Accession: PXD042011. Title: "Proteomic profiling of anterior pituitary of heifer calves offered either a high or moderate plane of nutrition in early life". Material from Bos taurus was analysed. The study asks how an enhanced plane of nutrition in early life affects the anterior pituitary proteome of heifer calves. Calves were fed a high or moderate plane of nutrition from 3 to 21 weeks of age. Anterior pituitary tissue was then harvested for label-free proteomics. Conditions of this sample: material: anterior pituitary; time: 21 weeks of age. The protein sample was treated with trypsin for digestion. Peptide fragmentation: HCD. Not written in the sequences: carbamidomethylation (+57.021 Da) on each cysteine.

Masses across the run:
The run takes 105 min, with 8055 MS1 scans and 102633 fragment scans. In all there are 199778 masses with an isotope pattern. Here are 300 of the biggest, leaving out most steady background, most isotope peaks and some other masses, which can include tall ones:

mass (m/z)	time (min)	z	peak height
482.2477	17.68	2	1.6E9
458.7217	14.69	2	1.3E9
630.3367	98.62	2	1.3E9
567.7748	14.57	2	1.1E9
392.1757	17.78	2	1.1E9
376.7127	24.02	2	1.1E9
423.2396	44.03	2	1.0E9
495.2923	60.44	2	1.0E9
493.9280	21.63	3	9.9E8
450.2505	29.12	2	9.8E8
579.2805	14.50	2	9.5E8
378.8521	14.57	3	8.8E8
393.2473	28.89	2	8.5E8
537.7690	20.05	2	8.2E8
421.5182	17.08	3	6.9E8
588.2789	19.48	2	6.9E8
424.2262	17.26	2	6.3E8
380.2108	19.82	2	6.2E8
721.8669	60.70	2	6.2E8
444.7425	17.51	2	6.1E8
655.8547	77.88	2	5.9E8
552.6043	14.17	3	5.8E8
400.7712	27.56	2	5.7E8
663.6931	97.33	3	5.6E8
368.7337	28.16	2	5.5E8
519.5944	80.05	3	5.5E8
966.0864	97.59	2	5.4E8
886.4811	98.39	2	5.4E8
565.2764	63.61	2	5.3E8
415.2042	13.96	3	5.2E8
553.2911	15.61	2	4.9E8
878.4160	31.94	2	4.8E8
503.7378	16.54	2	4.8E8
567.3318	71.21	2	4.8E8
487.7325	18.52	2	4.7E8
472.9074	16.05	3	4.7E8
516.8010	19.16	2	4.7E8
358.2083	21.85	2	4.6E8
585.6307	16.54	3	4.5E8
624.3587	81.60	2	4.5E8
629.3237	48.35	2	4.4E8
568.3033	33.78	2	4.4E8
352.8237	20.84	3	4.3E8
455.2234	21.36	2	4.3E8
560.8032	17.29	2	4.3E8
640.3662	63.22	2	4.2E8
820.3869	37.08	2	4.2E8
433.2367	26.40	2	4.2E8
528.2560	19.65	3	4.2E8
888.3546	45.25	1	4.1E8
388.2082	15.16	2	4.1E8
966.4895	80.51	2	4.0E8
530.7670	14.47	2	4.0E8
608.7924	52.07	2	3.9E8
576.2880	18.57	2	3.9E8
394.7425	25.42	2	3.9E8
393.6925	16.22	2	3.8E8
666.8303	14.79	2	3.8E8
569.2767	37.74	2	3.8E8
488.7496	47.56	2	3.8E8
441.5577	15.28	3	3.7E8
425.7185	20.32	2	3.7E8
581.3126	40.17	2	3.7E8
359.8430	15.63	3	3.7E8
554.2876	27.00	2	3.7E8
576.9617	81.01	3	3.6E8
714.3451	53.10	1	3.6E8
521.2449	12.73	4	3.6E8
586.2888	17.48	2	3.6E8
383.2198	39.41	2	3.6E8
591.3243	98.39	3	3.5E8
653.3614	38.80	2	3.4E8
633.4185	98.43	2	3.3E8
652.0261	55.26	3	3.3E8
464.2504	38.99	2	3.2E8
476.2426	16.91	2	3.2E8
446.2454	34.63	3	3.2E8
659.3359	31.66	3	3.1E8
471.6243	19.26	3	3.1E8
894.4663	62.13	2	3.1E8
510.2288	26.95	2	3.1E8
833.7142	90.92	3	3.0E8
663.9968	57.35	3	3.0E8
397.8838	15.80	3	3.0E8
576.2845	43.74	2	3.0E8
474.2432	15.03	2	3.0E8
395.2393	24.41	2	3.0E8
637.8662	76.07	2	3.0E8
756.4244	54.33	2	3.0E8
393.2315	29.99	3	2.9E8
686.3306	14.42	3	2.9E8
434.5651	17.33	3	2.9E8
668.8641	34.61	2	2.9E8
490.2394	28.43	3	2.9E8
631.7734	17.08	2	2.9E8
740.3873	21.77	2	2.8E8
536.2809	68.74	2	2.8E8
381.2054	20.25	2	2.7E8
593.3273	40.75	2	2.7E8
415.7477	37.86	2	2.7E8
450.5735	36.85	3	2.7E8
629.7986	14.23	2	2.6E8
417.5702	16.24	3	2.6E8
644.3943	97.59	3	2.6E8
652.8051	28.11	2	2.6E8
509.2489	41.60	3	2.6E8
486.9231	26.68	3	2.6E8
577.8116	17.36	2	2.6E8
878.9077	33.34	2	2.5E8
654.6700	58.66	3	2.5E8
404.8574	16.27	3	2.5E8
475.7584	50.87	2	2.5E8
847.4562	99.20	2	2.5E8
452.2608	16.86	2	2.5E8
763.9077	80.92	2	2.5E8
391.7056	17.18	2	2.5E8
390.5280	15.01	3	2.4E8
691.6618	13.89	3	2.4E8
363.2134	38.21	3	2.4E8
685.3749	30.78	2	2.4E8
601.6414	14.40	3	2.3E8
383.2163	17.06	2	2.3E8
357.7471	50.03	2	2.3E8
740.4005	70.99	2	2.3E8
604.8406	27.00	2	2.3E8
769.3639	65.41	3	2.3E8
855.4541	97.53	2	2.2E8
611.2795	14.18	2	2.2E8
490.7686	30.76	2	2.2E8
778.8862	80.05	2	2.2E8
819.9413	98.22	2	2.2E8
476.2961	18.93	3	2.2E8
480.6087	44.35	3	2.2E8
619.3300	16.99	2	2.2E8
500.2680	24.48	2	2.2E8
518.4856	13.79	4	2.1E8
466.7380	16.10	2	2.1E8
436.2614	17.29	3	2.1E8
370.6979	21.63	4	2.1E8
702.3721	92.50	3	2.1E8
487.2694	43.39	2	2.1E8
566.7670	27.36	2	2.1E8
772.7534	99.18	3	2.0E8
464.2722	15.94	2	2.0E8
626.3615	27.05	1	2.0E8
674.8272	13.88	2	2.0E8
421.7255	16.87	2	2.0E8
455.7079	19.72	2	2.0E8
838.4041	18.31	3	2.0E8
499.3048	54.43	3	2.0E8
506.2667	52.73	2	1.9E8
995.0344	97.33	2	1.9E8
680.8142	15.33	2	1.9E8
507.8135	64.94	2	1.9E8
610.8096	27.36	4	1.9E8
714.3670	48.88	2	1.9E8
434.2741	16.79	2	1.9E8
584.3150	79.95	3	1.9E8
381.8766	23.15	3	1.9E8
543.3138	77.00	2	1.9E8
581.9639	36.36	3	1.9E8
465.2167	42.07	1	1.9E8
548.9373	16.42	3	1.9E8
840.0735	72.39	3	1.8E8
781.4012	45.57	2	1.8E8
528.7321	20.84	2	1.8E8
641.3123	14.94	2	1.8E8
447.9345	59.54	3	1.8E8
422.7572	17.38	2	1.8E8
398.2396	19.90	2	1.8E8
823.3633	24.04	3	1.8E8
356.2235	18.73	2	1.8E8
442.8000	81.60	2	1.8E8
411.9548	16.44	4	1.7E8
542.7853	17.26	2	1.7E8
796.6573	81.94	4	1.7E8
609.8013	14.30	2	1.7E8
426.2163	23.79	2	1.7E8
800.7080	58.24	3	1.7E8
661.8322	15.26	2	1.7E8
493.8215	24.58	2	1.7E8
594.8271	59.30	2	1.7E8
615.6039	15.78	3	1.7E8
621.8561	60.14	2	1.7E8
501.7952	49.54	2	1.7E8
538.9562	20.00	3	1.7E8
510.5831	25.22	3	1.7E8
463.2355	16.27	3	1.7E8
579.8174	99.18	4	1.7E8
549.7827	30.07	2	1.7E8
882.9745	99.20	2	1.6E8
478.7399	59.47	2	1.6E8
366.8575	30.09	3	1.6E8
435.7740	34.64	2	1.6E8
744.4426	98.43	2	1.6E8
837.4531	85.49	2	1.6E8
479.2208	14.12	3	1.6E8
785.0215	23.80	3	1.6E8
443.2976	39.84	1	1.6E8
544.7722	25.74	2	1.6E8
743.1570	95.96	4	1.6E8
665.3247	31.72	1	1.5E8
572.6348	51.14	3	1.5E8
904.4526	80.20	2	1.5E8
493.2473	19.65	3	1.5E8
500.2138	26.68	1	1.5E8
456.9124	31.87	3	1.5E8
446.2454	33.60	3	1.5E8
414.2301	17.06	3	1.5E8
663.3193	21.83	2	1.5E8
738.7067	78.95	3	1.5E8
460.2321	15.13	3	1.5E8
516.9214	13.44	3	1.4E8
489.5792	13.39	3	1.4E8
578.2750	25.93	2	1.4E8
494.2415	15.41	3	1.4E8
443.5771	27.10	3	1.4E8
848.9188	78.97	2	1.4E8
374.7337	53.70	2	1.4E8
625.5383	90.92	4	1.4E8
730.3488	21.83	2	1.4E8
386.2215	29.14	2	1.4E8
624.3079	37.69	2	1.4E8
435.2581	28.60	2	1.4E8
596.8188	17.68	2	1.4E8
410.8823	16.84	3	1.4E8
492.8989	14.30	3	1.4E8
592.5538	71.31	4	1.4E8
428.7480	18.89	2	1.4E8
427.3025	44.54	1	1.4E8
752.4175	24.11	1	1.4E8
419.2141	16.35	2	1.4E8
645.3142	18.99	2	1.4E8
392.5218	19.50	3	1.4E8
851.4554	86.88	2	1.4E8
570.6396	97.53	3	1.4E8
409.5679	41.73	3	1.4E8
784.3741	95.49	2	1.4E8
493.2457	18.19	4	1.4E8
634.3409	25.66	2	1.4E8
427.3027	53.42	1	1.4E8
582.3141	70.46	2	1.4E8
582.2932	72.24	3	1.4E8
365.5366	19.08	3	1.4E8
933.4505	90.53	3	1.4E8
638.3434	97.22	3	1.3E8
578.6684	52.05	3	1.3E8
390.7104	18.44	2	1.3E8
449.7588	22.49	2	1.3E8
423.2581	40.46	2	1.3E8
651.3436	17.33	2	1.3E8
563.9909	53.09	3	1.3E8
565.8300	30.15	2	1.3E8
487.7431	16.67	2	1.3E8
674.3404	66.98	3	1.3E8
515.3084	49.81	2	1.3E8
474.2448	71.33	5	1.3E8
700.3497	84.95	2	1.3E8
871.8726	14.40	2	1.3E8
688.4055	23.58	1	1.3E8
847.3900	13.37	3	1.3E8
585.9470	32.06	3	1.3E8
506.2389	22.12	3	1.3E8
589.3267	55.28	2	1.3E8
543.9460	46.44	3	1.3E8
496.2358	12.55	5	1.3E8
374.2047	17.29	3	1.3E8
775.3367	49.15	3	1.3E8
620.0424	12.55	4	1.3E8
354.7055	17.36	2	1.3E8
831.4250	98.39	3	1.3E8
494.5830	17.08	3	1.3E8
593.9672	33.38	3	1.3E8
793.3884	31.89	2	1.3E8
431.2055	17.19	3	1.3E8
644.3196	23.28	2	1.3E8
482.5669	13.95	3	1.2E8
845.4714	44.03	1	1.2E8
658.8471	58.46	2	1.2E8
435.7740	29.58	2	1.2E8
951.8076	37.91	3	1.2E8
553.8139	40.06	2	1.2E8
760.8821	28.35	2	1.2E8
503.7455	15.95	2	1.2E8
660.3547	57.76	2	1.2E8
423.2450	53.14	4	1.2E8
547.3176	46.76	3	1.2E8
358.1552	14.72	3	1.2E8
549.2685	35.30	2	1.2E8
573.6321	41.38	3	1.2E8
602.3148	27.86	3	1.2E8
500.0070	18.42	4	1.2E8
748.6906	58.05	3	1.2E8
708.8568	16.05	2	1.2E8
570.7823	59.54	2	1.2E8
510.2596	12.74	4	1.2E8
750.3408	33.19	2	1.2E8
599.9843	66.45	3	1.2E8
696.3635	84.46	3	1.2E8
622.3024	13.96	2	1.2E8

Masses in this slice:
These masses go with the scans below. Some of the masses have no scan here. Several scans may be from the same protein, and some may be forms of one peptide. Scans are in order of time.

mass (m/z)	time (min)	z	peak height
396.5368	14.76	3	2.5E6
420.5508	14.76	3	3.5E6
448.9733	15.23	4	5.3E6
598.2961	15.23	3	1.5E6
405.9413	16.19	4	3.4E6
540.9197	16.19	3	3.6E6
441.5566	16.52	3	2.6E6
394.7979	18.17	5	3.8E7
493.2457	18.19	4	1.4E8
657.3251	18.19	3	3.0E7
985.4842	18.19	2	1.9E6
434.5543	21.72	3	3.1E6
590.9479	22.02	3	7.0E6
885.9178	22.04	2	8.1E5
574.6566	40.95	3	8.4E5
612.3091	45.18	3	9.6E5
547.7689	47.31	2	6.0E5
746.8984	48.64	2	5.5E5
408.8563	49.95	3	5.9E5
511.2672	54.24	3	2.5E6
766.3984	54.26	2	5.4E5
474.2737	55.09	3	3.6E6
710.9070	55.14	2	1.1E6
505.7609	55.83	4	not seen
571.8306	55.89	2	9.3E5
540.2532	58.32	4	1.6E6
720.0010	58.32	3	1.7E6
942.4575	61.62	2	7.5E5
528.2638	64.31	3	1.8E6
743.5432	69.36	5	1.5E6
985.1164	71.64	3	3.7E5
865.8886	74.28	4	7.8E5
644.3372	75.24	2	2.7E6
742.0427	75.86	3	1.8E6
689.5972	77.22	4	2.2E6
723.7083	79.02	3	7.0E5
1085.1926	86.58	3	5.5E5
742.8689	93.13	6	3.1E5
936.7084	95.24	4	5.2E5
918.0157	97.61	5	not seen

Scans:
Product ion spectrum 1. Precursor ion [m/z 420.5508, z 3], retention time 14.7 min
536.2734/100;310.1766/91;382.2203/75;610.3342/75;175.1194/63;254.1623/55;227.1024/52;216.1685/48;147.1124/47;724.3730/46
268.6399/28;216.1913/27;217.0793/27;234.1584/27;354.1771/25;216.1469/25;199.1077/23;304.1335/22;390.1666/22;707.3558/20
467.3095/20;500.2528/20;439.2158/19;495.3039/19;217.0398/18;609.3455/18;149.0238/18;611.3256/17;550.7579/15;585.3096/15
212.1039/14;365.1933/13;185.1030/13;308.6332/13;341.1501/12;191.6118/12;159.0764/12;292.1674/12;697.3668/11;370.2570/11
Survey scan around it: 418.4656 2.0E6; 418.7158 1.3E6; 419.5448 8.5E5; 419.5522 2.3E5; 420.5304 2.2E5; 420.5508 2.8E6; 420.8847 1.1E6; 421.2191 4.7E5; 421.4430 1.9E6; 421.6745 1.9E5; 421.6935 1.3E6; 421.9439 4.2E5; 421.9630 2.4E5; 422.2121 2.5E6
Fragment annotation:
y1: 147.1124
y2: 310.1766
y3: 439.2158
y4: 536.2734
y4++: 268.6399
b2: 254.1623
b3: 382.2203
b3++: 191.6118
b4: 495.3039
b5: 610.3342
b6: 724.3730
y2-H2O: 292.1674
b3-NH3: 365.1933
b6-NH3: 707.3558
b6-NH3++: 354.1771
a4: 467.3095
PE-CO internal: 199.1077
NP internal: 212.1039
PE internal: 227.1024
PEY internal: 390.1666
Call: PRQIDNPEYK (firm, 99%)
Source protein: Calreticulin (CALR, P52193)

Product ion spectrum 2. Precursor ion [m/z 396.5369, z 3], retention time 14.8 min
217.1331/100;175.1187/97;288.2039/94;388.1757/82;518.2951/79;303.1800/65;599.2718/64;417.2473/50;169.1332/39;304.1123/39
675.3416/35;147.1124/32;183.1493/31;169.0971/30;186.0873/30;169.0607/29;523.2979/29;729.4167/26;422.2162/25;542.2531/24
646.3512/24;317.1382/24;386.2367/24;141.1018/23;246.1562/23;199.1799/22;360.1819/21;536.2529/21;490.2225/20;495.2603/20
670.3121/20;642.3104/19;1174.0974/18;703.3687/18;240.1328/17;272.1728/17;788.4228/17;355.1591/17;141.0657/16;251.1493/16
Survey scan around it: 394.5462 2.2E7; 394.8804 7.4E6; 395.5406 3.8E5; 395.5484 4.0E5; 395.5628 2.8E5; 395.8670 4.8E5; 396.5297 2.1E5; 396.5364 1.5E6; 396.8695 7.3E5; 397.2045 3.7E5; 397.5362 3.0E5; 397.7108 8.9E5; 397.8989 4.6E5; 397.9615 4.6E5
Fragment annotation:
y1: 175.1187
y2: 288.2039
y3: 417.2473
y4: 518.2951
y6: 646.3512
y7: 703.3687
b2: 317.1382
b3: 388.1757
b5: 542.2531
b6: 599.2718
b7: 670.3121
a3: 360.1819
a7: 642.3104
AP-CO internal: 141.1018
AP internal: 169.0971
GGA internal: 186.0873
Call: CRAPGGATELR (firm, 99%)
Source protein: Aminopeptidase B (AP-B, A2T1U6)

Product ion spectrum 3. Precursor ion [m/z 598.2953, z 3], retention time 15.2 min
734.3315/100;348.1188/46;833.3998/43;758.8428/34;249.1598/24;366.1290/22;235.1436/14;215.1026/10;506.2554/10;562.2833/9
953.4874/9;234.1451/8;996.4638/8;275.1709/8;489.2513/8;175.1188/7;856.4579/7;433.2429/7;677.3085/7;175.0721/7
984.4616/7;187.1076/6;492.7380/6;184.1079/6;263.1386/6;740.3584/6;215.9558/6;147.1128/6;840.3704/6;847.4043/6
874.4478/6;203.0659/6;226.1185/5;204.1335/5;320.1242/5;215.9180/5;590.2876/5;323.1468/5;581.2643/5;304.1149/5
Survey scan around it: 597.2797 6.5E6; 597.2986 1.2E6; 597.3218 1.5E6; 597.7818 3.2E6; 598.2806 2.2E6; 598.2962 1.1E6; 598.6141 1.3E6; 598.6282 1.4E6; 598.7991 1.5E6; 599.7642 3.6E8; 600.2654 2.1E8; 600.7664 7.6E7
Fragment annotation:
y1: 147.1128
y8: 856.4579
y13++: 740.3584
y15++: 847.4043
b2: 215.1026
a2: 187.1076
Call: VDVEGHHYGPSSPQRK (good, 90%)
Source protein: Glycerophosphocholine choline phosphodiesterase ENPP6 (ENPP6, F1N5C8)

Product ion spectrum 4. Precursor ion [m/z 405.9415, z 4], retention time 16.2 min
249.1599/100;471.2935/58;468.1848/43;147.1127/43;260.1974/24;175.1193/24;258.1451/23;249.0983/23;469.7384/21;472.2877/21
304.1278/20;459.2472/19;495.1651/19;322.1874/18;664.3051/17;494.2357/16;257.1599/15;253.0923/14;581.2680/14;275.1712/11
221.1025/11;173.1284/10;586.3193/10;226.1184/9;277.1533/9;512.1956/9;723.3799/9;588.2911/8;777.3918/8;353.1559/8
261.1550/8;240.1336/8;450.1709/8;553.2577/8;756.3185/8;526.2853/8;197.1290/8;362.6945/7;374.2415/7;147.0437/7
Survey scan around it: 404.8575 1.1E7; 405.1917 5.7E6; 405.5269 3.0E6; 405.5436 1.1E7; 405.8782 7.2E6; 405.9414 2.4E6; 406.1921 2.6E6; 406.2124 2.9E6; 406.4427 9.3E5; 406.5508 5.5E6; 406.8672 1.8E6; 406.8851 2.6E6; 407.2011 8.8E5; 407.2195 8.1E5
Fragment annotation:
y1: 147.1127
y2: 261.1550
y3: 374.2415
y4: 471.2935
y6: 723.3799
b4: 512.1956
b2-NH3: 249.0983
b4-NH3: 495.1651
VTG-H2O internal: 240.1336
VTG internal: 258.1451
Call: QHMDVTGEDHPLNK (good, 90%)
Source protein: Aminopeptidase B (AP-B, A2T1U6)

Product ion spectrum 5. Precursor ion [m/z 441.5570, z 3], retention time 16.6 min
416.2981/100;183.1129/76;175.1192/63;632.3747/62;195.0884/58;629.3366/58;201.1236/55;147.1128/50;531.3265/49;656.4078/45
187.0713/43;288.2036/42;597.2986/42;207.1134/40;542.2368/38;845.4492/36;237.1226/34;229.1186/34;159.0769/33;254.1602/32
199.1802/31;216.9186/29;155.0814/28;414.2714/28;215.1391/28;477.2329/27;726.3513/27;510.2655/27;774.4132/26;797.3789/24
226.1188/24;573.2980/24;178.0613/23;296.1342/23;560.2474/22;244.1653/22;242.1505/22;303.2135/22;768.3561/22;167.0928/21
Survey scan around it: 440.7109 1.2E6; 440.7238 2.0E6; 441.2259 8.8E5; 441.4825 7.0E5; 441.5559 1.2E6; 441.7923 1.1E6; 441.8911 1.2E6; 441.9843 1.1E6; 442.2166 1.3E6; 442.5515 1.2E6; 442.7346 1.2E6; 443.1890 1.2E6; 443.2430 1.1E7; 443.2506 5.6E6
Fragment annotation:
y1: 147.1128
y2: 303.2135
y3: 416.2981
y4: 531.3265
y5: 632.3747
b2: 195.0884
b3: 296.1342
b5: 560.2474
b5-H2O: 542.2368
a2: 167.0928
Call: GHTYTMTDIRK (firm, 99%)
Source protein: Calpain-6 (CAPN6, E1BJ18)

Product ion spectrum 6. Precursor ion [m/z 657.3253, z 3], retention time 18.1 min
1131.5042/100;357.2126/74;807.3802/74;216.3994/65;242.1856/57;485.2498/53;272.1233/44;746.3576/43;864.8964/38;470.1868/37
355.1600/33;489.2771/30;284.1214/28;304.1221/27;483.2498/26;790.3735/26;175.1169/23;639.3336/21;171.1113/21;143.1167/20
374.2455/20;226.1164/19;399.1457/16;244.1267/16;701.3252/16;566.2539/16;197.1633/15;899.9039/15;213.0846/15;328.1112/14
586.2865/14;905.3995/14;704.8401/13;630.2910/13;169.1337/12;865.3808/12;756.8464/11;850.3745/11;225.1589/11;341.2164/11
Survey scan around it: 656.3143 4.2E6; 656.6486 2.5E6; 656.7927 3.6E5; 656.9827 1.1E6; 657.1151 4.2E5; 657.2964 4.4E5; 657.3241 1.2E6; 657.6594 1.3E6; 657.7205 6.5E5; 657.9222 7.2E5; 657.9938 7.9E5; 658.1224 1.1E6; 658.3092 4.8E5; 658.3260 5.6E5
Fragment annotation:
y3: 374.2455
y4: 489.2771
y6: 790.3735
y7: 905.3995
y9: 1131.5042
y9++: 566.2539
y14++: 807.3802
y15++: 864.8964
b2: 242.1856
b3: 357.2126
y5-H2O: 586.2865
b2-NH3: 225.1589
DP internal: 213.0846
KD internal: 244.1267
PDA internal: 284.1214
DPD internal: 328.1112
PDAA internal: 355.1600
Call: IKDPDAAKPEDWDDRAK (good, 90%)
Source protein: Calreticulin (CALR, P52193)

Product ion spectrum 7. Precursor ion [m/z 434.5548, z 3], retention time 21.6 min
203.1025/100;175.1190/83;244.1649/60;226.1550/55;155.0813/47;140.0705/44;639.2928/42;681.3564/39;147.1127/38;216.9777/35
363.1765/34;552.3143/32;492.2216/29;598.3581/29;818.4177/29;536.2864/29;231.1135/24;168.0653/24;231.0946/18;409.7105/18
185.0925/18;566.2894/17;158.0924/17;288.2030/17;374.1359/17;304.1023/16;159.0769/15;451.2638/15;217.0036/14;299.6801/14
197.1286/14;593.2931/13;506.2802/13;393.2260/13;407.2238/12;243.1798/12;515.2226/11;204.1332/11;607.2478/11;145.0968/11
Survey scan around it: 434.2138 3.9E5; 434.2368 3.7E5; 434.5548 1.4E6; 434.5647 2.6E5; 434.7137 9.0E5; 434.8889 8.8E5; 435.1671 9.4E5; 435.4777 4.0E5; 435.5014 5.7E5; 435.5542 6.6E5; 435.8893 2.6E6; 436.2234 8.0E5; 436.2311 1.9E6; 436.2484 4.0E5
Fragment annotation:
y1: 175.1190
y2: 288.2030
y4: 552.3143
y5: 681.3564
y6: 818.4177
y6++: 409.7105
y9++: 536.2864
b2: 231.0946
y1-NH3: 158.0924
a2: 203.1025
Call: TEPGVHEYTIR (firm, 99%)
Source protein: DnaJ homolog subfamily C member 3 (DNAJC3, Q27968)

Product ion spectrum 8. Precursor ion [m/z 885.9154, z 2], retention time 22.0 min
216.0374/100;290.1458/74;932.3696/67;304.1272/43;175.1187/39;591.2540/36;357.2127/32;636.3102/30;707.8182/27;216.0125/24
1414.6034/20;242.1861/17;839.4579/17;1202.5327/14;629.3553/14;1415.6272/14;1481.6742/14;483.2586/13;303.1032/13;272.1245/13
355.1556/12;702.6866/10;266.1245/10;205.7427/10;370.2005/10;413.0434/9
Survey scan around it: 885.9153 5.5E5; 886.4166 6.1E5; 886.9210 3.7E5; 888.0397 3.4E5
Relative to scan 6, the neutral mass is about 199.14 Da lighter. Shared peaks include scan 6's b2 and b3. Shifted by that mass, divided by the ion's charge: that scan's y4 to 290.1458 (y2 here), y9 to 932.3696 (y7 here), y14++ to 707.8182 (y12++ here).
Fragment annotation:
y1: 175.1187
y2: 290.1458
y4: 591.2540
y7: 932.3696
y10: 1202.5327
y12: 1414.6034
y12++: 707.8182
b2: 242.1861
b3: 357.2127
b8: 839.4579
b13: 1481.6742
PDAAK internal: 483.2586
Call: IKDPDAAKPEDWDDR (firm, 99%)
Source protein: Calreticulin (CALR, P52193)

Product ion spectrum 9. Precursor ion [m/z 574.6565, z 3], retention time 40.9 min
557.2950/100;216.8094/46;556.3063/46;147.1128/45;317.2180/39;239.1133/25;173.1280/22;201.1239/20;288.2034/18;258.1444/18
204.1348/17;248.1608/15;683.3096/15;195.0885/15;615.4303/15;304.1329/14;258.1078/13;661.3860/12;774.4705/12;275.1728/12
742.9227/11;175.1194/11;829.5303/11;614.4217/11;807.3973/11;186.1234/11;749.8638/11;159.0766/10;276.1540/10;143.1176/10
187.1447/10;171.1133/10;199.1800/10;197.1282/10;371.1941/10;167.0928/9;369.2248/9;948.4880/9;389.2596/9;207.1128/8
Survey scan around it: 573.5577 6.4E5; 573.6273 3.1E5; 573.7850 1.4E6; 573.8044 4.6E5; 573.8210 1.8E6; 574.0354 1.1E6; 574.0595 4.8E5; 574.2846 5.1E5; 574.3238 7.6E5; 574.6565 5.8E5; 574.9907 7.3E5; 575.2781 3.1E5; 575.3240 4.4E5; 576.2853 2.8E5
Fragment annotation:
y1: 147.1128
y2: 248.1608
y7: 661.3860
y8: 774.4705
b2: 239.1133
b8: 948.4880
Call: THELRDPVLSAAIATK (good, 90%)
Source protein: Ethanolamine kinase (CHKB, A0A3Q1MPV1)

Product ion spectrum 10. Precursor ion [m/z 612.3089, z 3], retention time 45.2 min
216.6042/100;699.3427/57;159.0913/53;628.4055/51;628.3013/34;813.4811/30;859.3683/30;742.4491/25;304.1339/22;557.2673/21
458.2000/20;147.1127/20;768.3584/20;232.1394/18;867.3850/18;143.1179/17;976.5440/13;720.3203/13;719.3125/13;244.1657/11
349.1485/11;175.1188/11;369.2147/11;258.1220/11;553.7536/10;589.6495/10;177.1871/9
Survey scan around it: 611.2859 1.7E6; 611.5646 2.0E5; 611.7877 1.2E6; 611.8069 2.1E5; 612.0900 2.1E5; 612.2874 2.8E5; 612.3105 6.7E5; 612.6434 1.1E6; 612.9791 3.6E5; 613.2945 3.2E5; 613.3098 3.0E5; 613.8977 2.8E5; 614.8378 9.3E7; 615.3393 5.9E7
Fragment annotation:
y1: 147.1127
y6: 628.4055
y7: 742.4491
y8: 813.4811
y9: 976.5440
b4: 458.2000
b5: 557.2673
b6: 628.3013
b7: 699.3427
b8: 859.3683
YAN internal: 349.1485
PSLA internal: 369.2147
Call: REGDVAACYANPSLALK (firm, 99%)
Source protein: UDP-glucose 4-epimerase (GALE, Q3T105)

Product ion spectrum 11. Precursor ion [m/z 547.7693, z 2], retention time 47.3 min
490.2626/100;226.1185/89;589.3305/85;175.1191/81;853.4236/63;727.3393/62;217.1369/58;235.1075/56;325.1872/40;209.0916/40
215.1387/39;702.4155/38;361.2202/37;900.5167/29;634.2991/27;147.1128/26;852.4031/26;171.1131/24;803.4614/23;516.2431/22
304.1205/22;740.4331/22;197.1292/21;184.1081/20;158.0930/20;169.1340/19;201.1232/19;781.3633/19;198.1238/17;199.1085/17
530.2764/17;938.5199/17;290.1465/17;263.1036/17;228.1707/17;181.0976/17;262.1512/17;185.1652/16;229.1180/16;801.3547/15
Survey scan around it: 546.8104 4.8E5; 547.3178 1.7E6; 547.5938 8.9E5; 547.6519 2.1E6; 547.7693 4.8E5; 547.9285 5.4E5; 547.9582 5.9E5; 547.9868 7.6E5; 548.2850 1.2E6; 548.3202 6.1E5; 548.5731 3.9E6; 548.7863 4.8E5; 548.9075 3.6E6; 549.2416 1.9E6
Fragment annotation:
y1: 175.1191
y5: 634.2991
y6: 781.3633
y7: 852.4031
y1-NH3: 158.0930
a2: 215.1387
Call: ELAFQEAMR (firm, 99%)
Source protein: Ethanolamine-phosphate cytidylyltransferase (PCYT2, Q5EA75)
Probably mixed in: KVPQVSTPTLVEVSR, 3+, precursor 547.32. Ions: b2 228.1707, y2 262.1512, y3 361.2202, y4 490.2626, y5 589.3305, y6 702.4155, b7 740.4331, y7 803.4614, y8 900.5167

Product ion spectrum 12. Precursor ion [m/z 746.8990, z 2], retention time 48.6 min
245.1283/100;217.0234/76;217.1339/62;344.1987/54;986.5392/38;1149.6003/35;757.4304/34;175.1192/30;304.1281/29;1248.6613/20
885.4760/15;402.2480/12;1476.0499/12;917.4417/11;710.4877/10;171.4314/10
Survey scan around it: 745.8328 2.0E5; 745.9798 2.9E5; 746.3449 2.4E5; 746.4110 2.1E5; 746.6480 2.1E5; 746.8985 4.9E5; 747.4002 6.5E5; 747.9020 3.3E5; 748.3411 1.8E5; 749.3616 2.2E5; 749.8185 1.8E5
Fragment annotation:
y1: 175.1192
y3: 402.2480
y7: 757.4304
y9: 986.5392
y10: 1149.6003
y11: 1248.6613
b2: 245.1283
b3: 344.1987
a2: 217.1339
Call: PFVYTQGQAVLNR (firm, 99%)
Source protein: Aminopeptidase B (AP-B, A2T1U6)

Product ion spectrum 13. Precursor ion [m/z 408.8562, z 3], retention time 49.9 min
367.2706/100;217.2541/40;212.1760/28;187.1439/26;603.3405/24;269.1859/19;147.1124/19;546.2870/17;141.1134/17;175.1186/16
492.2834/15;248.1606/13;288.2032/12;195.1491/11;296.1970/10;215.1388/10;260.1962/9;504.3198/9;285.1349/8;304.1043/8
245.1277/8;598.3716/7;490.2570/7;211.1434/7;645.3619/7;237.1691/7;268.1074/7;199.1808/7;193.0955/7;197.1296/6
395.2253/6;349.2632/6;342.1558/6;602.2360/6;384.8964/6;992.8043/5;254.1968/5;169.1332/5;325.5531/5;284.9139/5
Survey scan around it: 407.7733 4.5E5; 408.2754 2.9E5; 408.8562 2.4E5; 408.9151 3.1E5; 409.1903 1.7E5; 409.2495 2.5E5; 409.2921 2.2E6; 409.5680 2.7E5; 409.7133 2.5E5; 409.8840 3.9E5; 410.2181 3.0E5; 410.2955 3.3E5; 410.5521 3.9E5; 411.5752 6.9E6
Fragment annotation:
y1: 147.1124
y2: 248.1606
y3: 395.2253
y4: 492.2834
b2: 285.1349
b3: 342.1558
b5: 602.2360
Call: FHGMEMPFTK (good, 90%)
Source protein: Ethanolamine kinase (CHKB, A0A3Q1MPV1)

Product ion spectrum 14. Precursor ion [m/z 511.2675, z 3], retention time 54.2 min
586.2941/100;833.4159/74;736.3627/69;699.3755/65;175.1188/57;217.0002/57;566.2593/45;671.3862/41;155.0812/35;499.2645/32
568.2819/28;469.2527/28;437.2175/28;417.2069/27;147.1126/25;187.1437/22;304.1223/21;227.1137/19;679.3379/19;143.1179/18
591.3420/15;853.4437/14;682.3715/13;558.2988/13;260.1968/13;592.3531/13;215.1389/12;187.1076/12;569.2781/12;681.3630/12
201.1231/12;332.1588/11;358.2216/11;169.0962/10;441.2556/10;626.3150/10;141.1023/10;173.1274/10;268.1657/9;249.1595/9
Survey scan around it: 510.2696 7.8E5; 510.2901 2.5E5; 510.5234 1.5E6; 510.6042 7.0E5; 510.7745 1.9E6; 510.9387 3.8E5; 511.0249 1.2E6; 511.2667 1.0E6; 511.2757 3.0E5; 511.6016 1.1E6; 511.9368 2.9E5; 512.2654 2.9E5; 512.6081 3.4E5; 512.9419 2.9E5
Fragment annotation:
y1: 175.1188
y3: 437.2175
y4: 566.2593
y5: 679.3379
y6: 736.3627
y7: 833.4159
y7++: 417.2069
b4: 499.2645
b5: 586.2941
b6: 699.3755
b8: 853.4437
b5-H2O: 568.2819
b5-NH3: 569.2781
b6-H2O: 681.3630
a5: 558.2988
a6: 671.3862
PG internal: 155.0812
SI-CO internal: 173.1274
SI internal: 201.1231
IPG internal: 268.1657
Call: QRVDSIPGLEFDR (firm, 99%)
Source protein: Aminopeptidase B (AP-B, A2T1U6)

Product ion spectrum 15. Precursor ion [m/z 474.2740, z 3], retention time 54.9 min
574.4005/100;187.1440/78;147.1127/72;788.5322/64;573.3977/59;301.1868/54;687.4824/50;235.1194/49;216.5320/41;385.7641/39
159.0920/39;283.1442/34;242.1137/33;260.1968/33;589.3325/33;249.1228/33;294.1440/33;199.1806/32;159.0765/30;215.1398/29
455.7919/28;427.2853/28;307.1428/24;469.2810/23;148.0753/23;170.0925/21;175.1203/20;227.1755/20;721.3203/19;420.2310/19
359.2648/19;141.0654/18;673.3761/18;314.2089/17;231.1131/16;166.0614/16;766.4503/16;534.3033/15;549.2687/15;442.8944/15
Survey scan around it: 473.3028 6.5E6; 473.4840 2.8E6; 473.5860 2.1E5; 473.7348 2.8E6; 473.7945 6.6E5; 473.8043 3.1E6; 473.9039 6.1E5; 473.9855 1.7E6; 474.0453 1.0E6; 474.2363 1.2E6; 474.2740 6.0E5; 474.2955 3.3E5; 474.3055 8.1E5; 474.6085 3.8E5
Fragment annotation:
y1: 147.1127
y3: 301.1868
y5: 469.2810
b8: 766.4503
imm. W: 159.0920
Call: GRGPVVSLWPAPGK (good, 90%)
Source protein: Glycerophosphocholine choline phosphodiesterase ENPP6 (ENPP6, F1N5C8)

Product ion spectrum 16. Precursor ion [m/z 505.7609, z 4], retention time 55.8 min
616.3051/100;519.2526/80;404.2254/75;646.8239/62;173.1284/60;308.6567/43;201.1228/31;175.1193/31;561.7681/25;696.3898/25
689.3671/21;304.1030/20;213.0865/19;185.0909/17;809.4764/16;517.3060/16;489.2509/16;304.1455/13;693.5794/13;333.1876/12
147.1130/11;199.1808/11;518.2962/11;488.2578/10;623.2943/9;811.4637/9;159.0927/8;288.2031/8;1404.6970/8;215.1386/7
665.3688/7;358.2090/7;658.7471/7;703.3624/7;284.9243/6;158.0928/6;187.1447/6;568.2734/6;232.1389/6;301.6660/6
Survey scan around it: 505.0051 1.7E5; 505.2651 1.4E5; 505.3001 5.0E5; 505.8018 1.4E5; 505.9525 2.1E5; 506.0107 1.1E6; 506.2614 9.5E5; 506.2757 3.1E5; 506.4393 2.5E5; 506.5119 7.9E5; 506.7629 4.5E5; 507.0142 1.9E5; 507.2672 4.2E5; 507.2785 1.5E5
Fragment annotation: nothing assigned
Call: not identified

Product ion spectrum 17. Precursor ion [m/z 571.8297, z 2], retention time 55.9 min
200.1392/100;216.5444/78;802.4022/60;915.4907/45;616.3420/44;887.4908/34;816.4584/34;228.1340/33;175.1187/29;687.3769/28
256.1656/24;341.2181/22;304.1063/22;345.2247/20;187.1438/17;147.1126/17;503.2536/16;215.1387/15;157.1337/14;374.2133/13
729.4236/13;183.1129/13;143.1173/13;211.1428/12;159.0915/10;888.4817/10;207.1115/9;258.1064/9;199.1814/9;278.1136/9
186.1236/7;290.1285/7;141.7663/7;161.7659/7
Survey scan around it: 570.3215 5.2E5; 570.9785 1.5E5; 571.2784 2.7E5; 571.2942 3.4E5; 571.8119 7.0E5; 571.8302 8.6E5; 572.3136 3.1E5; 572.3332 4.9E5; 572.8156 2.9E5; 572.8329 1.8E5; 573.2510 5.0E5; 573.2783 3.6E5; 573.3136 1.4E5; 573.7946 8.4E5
Fragment annotation:
y1: 175.1187
y3: 374.2133
y4: 503.2536
y5: 616.3420
y6: 729.4236
y7: 816.4584
y8: 887.4908
b3: 256.1656
Call: AAIASLLEAQR (firm, 99%)
Source protein: Large ribosomal subunit protein mL40 (MRPL40, A0AAA9SEM5)

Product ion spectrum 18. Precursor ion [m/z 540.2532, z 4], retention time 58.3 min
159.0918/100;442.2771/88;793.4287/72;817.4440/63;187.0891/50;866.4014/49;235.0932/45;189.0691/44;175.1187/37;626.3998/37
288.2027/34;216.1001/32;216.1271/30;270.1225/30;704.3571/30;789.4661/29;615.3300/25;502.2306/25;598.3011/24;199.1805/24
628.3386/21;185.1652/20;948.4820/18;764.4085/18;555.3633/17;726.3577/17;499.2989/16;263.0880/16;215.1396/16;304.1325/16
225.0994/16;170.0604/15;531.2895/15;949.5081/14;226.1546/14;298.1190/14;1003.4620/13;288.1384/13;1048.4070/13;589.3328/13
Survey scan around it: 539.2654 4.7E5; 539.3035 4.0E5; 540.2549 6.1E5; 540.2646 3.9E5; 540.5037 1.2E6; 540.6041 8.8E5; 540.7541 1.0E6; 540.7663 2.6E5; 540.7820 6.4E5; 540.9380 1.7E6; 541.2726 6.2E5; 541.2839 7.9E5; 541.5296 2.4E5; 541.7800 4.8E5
Fragment annotation:
y1: 175.1187
y2: 288.2027
y4: 531.2895
y7: 866.4014
y8: 1003.4620
y8++: 502.2306
b2: 226.1546
b5: 598.3011
b6: 726.3577
imm. W: 159.0918
Call: KPEGWQWGWHGYDNELR (firm, 99%)
Source protein: Glycerophosphocholine choline phosphodiesterase ENPP6 (ENPP6, F1N5C8)
Probably mixed in: QWYESHYALPLGR, 3+, precursor 540.60. Ions: y4 442.2771, y5 555.3633, y6 626.3998, y7 789.4661

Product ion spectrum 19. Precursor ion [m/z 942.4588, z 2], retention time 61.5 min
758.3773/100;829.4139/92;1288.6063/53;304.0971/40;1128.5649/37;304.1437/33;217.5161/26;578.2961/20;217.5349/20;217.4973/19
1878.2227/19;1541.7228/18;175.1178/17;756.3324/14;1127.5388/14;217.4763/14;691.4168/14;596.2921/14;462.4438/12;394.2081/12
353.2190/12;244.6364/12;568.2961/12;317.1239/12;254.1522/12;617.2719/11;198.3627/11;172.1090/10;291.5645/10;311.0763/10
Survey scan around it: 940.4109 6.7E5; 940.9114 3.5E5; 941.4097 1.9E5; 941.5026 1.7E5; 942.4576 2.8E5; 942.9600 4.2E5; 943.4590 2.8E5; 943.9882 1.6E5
Fragment annotation:
y1: 175.1178
y7: 758.3773
y8: 829.4139
y10: 1128.5649
y11: 1288.6063
b7: 596.2921
b8: 756.3324
b7-H2O: 578.2961
GVC internal: 317.1239
Call: VGEGPGVCWLAPEQTAGR (good, 90%)
Source protein: Aminopeptidase B (AP-B, A2T1U6)

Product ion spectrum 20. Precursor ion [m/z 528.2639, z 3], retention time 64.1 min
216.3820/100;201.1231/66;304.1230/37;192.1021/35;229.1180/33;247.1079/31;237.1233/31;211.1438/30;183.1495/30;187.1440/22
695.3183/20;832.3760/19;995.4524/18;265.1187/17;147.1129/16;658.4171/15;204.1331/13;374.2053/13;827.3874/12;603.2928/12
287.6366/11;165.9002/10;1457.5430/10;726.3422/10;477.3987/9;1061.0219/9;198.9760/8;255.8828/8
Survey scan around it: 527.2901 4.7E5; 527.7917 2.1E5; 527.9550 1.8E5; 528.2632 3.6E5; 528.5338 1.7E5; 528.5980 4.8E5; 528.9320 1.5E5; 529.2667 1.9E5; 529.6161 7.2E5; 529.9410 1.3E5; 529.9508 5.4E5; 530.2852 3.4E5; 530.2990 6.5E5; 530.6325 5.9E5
Fragment annotation:
y1: 147.1129
y7: 695.3183
y8: 832.3760
y9: 995.4524
y11++: 603.2928
b2: 265.1187
b2-H2O: 247.1079
a2: 237.1233
PLY internal: 374.2053
Call: YTLPLYHAMMAGSK (good, 90%)
Source protein: Aminopeptidase B (AP-B, A2T1U6)

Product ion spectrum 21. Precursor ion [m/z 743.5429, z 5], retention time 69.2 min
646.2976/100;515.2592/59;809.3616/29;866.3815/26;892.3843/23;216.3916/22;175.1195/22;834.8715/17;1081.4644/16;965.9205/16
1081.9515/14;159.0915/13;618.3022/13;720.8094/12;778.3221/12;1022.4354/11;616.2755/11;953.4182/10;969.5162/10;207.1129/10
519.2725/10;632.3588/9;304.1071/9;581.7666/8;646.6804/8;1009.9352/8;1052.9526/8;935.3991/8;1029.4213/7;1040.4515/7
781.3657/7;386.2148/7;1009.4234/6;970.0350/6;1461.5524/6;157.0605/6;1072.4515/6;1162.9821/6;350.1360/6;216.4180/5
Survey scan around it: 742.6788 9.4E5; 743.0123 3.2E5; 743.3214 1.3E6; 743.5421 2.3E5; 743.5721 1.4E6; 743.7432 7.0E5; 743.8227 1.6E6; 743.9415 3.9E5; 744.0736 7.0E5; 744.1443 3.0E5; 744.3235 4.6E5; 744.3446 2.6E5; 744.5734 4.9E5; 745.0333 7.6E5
Fragment annotation:
y1: 175.1195
y16++: 969.5162
y16+++: 646.6804
b8: 1029.4213
b12: 1461.5524
imm. W: 159.0915
Call: KPEDWDEEMDGEWEPPVIQNPEYKGEWKPR (tentative, 60%)
Source protein: Calreticulin (CALR, P52193), if the peptide is right
Probably mixed in: RSAAEMYGSSFDLDYDFQRDYYDR, 4+, precursor 743.32. Ions: b4 386.2148, b5 515.2592, y4 616.2755, b6 646.2976, b7 809.3616, b8 866.3815, b9 953.4182, b10 1040.4515

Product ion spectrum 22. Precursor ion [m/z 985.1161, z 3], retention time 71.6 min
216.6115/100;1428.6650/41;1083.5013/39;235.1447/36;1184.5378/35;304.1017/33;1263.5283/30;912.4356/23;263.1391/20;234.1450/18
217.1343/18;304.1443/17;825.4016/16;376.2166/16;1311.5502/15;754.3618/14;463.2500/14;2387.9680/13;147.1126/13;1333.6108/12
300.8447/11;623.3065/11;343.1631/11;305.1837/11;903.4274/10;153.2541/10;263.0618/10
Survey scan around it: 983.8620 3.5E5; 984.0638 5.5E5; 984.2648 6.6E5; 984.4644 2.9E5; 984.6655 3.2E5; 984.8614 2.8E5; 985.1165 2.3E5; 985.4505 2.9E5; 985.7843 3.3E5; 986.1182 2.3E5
Fragment annotation:
y1: 147.1126
y2: 234.1450
y3: 305.1837
y4: 376.2166
y5: 463.2500
y7: 754.3618
y8: 825.4016
y9: 912.4356
y11: 1083.5013
y12: 1184.5378
y14: 1428.6650
b2: 263.1391
b14: 1311.5502
a2: 235.1447
Call: YVPGSASMGTTMAGVDPFTGNSAYQSAASK (good, 90%)
Source protein: Phospholipase A-2-activating protein (PLAA, A7Z055)

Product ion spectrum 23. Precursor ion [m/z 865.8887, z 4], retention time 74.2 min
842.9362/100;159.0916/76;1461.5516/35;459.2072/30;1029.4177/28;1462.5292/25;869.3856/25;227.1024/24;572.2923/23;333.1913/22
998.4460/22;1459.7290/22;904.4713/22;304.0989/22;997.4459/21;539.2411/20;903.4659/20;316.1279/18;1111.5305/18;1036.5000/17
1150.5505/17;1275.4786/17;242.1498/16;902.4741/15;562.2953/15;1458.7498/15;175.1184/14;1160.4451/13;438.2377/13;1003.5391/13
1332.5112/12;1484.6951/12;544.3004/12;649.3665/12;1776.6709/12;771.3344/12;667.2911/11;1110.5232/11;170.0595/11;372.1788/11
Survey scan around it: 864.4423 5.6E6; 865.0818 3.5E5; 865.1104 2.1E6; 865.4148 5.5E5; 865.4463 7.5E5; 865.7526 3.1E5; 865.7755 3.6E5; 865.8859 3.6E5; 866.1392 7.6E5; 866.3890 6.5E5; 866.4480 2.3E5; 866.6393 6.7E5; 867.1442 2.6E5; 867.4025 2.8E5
Fragment annotation:
y2: 333.1913
y8: 1036.5000
y9: 1150.5505
y14++: 842.9362
y14+++: 562.2953
b6: 771.3344
b8: 1029.4177
b9: 1160.4451
b10: 1275.4786
b11: 1332.5112
b12: 1461.5516
b14: 1776.6709
b4-NH3++: 227.1024
IQ internal: 242.1498
EW internal: 316.1279
PPVIQN internal: 649.3665
imm. W: 159.0916
Call: KPEDWDEEMDGEWEPPVIQNPEYKGEWK (good, 90%)
Source protein: Calreticulin (CALR, P52193)

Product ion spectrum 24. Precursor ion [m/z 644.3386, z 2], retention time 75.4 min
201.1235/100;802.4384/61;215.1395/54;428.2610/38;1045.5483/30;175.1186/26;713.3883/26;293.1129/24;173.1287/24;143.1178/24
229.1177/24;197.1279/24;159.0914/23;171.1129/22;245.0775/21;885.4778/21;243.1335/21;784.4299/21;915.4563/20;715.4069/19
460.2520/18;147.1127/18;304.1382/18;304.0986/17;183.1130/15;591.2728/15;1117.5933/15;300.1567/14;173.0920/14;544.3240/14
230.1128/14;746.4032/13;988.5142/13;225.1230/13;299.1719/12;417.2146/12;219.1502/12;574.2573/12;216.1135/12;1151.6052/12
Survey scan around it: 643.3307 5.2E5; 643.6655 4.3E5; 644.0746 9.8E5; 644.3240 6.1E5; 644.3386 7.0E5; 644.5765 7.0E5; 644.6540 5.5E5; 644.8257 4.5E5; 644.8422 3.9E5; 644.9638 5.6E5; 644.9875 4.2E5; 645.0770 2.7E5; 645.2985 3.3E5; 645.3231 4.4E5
Fragment annotation:
y1: 175.1186
y4: 460.2520
y7: 715.4069
y8: 802.4384
y9: 988.5142
y10: 1045.5483
b2: 243.1335
b3: 300.1567
y8-H2O: 784.4299
b2-H2O: 225.1230
a2: 215.1395
SAA internal: 230.1128
imm. W: 159.0914
Call: ELGWSAALGLDR (firm, 99%)
Source protein: UDP-glucose 4-epimerase (GALE, Q3T105)

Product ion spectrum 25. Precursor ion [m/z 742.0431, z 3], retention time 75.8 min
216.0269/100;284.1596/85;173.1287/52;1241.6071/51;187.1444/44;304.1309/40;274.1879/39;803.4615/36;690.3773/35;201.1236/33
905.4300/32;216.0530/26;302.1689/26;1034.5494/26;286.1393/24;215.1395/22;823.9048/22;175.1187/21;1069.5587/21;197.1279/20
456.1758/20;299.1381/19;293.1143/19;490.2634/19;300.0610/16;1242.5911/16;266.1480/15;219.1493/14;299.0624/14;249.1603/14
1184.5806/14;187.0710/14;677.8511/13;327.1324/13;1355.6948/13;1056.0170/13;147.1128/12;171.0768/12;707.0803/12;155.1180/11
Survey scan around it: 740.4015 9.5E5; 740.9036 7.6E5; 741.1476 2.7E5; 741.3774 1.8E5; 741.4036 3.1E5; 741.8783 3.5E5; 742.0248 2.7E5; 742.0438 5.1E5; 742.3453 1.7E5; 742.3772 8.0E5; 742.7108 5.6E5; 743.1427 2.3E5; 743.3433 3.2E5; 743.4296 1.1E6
Fragment annotation:
y1: 175.1187
y2: 274.1879
y4: 490.2634
y6: 690.3773
y7: 803.4615
y9: 1069.5587
y10: 1184.5806
y11: 1241.6071
y12++: 677.8511
y14++: 823.9048
y15++: 905.4300
y18++: 1056.0170
b2: 201.1236
b3: 302.1689
b3-H2O: 284.1596
a2: 173.1287
TL-CO internal: 187.1444
TL-H2O internal: 197.1279
TL internal: 215.1395
LGD internal: 286.1393
YE internal: 293.1143
YY-CO internal: 299.1381
YY internal: 327.1324
YYE internal: 456.1758
Call: ISTLYYELGDHELSLSEVR (firm, 99%)
Source protein: DnaJ homolog subfamily C member 3 (DNAJC3, Q27968)

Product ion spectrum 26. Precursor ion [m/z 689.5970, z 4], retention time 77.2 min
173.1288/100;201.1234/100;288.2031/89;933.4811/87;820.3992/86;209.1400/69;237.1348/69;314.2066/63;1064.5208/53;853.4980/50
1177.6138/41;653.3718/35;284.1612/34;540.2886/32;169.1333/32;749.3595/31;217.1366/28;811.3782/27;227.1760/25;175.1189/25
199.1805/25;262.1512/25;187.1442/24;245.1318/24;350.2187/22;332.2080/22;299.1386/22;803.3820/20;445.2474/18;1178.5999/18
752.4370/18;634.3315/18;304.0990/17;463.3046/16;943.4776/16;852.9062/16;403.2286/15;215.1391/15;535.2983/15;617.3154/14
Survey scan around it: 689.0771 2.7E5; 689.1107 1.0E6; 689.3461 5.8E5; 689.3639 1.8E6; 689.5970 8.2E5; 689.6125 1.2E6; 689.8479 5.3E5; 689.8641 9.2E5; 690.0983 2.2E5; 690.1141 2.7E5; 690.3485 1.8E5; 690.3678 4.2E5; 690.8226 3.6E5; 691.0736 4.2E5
Fragment annotation:
y7: 933.4811
y11+++: 445.2474
b2: 201.1234
b14++: 811.3782
b3-H2O: 284.1612
a2: 173.1288
LSL internal: 314.2066
Call: ISTLYYELGDHELSLSEVRECLK as its M+1 isotope (speculative, 35%)
Source protein: DnaJ homolog subfamily C member 3 (DNAJC3, Q27968), if the peptide is right

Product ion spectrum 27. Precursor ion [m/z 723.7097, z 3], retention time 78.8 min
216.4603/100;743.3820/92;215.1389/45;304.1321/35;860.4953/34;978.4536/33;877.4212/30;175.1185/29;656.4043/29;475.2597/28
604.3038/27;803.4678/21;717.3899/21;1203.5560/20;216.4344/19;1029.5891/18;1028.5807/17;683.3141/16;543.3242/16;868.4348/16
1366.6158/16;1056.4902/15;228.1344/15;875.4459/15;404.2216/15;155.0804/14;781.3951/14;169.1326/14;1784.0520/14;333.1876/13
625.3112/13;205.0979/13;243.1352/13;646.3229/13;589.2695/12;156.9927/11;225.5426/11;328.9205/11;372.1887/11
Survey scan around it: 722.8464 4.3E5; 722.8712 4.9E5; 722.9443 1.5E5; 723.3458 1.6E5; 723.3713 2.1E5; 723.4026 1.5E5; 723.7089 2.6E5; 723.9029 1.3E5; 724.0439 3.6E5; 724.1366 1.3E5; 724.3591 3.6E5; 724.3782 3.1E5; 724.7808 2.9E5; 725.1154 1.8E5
Fragment annotation:
y1: 175.1185
y3: 333.1876
y4: 404.2216
y5: 475.2597
y6: 604.3038
y7: 717.3899
y8: 877.4212
y9: 978.4536
y13: 1366.6158
b5: 543.3242
b6: 656.4043
b7: 803.4678
b8: 860.4953
b10: 1028.5807
b10 iso1: 1029.5891
Call: RISSVLFGPAYTCLEAATGR (firm, 99%)
Source protein: Aminopeptidase B (AP-B, A2T1U6)

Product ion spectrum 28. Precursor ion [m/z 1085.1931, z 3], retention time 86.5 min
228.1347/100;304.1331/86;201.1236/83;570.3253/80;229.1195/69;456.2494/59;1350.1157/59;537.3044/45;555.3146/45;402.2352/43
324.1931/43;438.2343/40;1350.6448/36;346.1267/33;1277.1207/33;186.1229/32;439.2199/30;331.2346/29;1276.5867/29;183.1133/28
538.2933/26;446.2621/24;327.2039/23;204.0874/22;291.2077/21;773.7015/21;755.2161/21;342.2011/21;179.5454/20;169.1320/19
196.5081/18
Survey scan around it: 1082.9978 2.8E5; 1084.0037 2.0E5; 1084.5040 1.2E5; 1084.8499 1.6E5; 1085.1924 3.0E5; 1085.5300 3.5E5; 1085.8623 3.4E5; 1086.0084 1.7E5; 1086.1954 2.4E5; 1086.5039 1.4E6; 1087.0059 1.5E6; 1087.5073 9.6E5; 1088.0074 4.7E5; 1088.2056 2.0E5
Fragment annotation:
y3: 331.2346
y4: 446.2621
y23++: 1276.5867
y24++: 1350.1157
b2: 229.1195
b3: 342.2011
b4: 456.2494
b5: 555.3146
b3-H2O: 324.1931
b4-H2O: 438.2343
b4-NH3: 439.2199
b5-H2O: 537.3044
b5-NH3: 538.2933
a2: 201.1236
LN internal: 228.1347
VLN internal: 327.2039
DTE internal: 346.1267
Call: EVLNVFGNDYDTEDGTGVRDYIHVVDLAK (good, 90%)
Source protein: UDP-glucose 4-epimerase (GALE, Q3T105)

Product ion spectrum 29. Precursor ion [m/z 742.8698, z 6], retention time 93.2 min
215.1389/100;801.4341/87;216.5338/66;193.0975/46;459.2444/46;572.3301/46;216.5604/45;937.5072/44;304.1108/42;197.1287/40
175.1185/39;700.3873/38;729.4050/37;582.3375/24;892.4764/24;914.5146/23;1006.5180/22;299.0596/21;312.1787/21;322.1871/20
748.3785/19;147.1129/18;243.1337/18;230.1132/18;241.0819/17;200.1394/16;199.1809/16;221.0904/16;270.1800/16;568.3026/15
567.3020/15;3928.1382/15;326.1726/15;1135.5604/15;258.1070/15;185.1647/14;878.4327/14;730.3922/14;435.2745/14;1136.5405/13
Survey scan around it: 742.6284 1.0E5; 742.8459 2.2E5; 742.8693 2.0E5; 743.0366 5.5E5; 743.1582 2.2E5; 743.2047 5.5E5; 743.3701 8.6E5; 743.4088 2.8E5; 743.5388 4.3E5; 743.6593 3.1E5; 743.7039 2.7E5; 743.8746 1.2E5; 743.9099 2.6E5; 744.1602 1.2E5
Fragment annotation:
y1: 175.1185
y2: 312.1787
y3: 459.2444
y4: 572.3301
y5: 700.3873
y6: 801.4341
y7: 914.5146
b2: 243.1337
b6++: 326.1726
a2: 215.1389
SSE internal: 304.1108
HAI internal: 322.1871
Call: ELASLHDQHLNRPTLDDSSEQEHAIEITTQEITQLFHR (tentative, 60%)
Source protein: Syntaxin-16 (STX16, A0AAA9TZC1), if the peptide is right

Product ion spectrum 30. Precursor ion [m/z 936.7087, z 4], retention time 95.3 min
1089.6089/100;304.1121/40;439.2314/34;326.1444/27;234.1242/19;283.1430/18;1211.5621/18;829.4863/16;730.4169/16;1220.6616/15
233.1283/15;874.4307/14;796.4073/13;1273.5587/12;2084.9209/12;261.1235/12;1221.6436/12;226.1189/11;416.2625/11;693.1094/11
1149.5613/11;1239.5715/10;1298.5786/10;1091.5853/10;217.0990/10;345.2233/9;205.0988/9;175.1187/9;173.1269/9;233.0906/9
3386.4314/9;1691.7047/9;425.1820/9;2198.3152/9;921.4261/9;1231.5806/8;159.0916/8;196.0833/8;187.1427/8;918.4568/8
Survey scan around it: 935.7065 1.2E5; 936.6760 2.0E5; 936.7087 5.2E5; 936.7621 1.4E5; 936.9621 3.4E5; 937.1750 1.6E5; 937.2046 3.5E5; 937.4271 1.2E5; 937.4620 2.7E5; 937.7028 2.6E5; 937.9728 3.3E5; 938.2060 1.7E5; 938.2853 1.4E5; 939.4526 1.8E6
Fragment annotation:
y1: 175.1187
y3: 345.2233
y4: 416.2625
y7: 730.4169
y8: 829.4863
y10: 1089.6089
y11: 1220.6616
y21++: 1149.5613
b3: 425.1820
b20: 2084.9209
a2: 283.1430
PNN internal: 326.1444
IPNN internal: 439.2314
Call: YFNPIGAHASGCIGEDPQGIPNNLMPYVSQVAIGR as its M+1 isotope (good, 90%)
Source protein: UDP-glucose 4-epimerase (GALE, Q3T105)

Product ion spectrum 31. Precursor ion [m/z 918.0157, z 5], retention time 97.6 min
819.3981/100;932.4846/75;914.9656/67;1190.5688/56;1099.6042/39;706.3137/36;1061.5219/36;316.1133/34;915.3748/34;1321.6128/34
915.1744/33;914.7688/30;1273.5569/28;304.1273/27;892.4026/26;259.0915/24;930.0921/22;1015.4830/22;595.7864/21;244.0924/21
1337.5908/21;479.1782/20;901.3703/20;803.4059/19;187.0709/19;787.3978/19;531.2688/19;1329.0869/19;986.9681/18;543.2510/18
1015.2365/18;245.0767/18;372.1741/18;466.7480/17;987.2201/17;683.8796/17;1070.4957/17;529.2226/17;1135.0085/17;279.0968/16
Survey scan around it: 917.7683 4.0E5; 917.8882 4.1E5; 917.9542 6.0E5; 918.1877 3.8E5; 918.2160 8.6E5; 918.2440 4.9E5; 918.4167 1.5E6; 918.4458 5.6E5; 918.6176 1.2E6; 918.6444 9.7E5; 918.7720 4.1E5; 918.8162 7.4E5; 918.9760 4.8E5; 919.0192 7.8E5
Fragment annotation:
y21++: 1273.5569
y22++: 1337.5908
b5: 543.2510
b6: 706.3137
b7: 819.3981
b8: 932.4846
b8++: 466.7480
b9: 1061.5219
b9++: 531.2688
b10: 1190.5688
b10++: 595.7864
b11: 1321.6128
y22-NH3++: 1329.0869
EG internal: 187.0709
QD internal: 244.0924
DE internal: 245.0767
EE internal: 259.0915
YD internal: 279.0968
DEA internal: 316.1133
IEE internal: 372.1741
YDEA internal: 479.1782
Call: DRAEAYLIEEMYDEAIQDYETAQEHNENDQQIREGLEK (tentative, 60%)
Source protein: DnaJ homolog subfamily C member 3 (DNAJC3, Q27968), if the peptide is right

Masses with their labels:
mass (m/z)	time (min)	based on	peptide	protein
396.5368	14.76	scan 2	CRAPGGATELR	AP-B
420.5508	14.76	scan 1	PRQIDNPEYK	CALR
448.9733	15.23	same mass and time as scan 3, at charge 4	VDVEGHHYGPSSPQRK	ENPP6
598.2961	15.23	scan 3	VDVEGHHYGPSSPQRK	ENPP6
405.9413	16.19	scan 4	QHMDVTGEDHPLNK	AP-B
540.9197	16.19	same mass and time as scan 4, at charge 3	QHMDVTGEDHPLNK	AP-B
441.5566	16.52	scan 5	GHTYTMTDIRK	CAPN6
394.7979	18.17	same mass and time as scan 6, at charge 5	IKDPDAAKPEDWDDRAK	CALR
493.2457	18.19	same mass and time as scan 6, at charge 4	IKDPDAAKPEDWDDRAK	CALR
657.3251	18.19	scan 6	IKDPDAAKPEDWDDRAK	CALR
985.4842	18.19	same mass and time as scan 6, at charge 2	IKDPDAAKPEDWDDRAK	CALR
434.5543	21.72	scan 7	TEPGVHEYTIR	DNAJC3
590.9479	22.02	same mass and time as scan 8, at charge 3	IKDPDAAKPEDWDDR	CALR
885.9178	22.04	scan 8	IKDPDAAKPEDWDDR	CALR
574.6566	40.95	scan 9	THELRDPVLSAAIATK	CHKB
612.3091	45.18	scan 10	REGDVAACYANPSLALK	GALE
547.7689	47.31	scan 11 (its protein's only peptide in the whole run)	ELAFQEAMR	PCYT2 (rests on one peptide)
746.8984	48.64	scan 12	PFVYTQGQAVLNR	AP-B
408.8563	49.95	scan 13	FHGMEMPFTK	CHKB
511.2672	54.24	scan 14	QRVDSIPGLEFDR	AP-B
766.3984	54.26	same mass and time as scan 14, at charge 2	QRVDSIPGLEFDR	AP-B
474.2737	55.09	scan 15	GRGPVVSLWPAPGK	ENPP6
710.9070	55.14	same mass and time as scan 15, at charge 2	GRGPVVSLWPAPGK	ENPP6
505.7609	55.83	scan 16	unlabelled	-
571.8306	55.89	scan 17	AAIASLLEAQR	MRPL40
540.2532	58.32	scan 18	KPEGWQWGWHGYDNELR	ENPP6
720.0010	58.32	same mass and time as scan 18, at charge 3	KPEGWQWGWHGYDNELR	ENPP6
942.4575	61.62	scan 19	VGEGPGVCWLAPEQTAGR	AP-B
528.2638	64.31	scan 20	YTLPLYHAMMAGSK	AP-B
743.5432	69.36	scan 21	KPEDWDEEMDGEWEPPVIQNPEYKGEWKPR (uncertain)	CALR, if the peptide is right
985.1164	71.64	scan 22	YVPGSASMGTTMAGVDPFTGNSAYQSAASK	PLAA
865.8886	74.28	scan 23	KPEDWDEEMDGEWEPPVIQNPEYKGEWK	CALR
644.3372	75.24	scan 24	ELGWSAALGLDR	GALE
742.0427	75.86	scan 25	ISTLYYELGDHELSLSEVR	DNAJC3
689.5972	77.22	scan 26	ISTLYYELGDHELSLSEVRECLK as its M+1 isotope (only a guess)	DNAJC3, if the peptide is right
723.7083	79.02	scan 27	RISSVLFGPAYTCLEAATGR	AP-B
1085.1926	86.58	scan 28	EVLNVFGNDYDTEDGTGVRDYIHVVDLAK	GALE
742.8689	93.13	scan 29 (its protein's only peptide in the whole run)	ELASLHDQHLNRPTLDDSSEQEHAIEITTQEITQLFHR (uncertain)	STX16, if the peptide is right (rests on one peptide)
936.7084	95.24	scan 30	YFNPIGAHASGCIGEDPQGIPNNLMPYVSQVAIGR as its M+1 isotope	GALE
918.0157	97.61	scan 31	DRAEAYLIEEMYDEAIQDYETAQEHNENDQQIREGLEK (uncertain)	DNAJC3, if the peptide is right

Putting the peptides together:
- Scans 1, 6, 8 and 23: 4 peptides of Calreticulin (CALR, P52193). These scans cover residues 208-224 and 249-286 of its 417 residues. Scan 21 may belong here too.
- Scans 2, 4, 12, 14, 19, 20 and 27: 7 peptides of Aminopeptidase B (AP-B, A2T1U6). These scans cover residues 65-75, 142-159, 162-174, 355-374, 379-392, 467-479 and 601-614 of its 648 residues.
- Scans 3, 15 and 18: 3 peptides of Glycerophosphocholine choline phosphodiesterase ENPP6 (ENPP6, F1N5C8). These scans cover residues 192-207, 269-282 and 347-363 of its 445 residues.
- Scans 7 and 25: 2 peptides of DnaJ homolog subfamily C member 3 (DNAJC3, Q27968). These scans cover residues 228-246 and 297-307 of its 504 residues. Scans 26 and 31 may belong here too.
- Scans 9 and 13: 2 peptides of Ethanolamine kinase (CHKB, A0A3Q1MPV1). These scans cover residues 212-227 and 231-240 of its 452 residues.
- Scans 10, 24, 28 and 30: 4 peptides of UDP-glucose 4-epimerase (GALE, Q3T105). These scans cover residues 185-219, 221-249 and 300-328 of its 348 residues.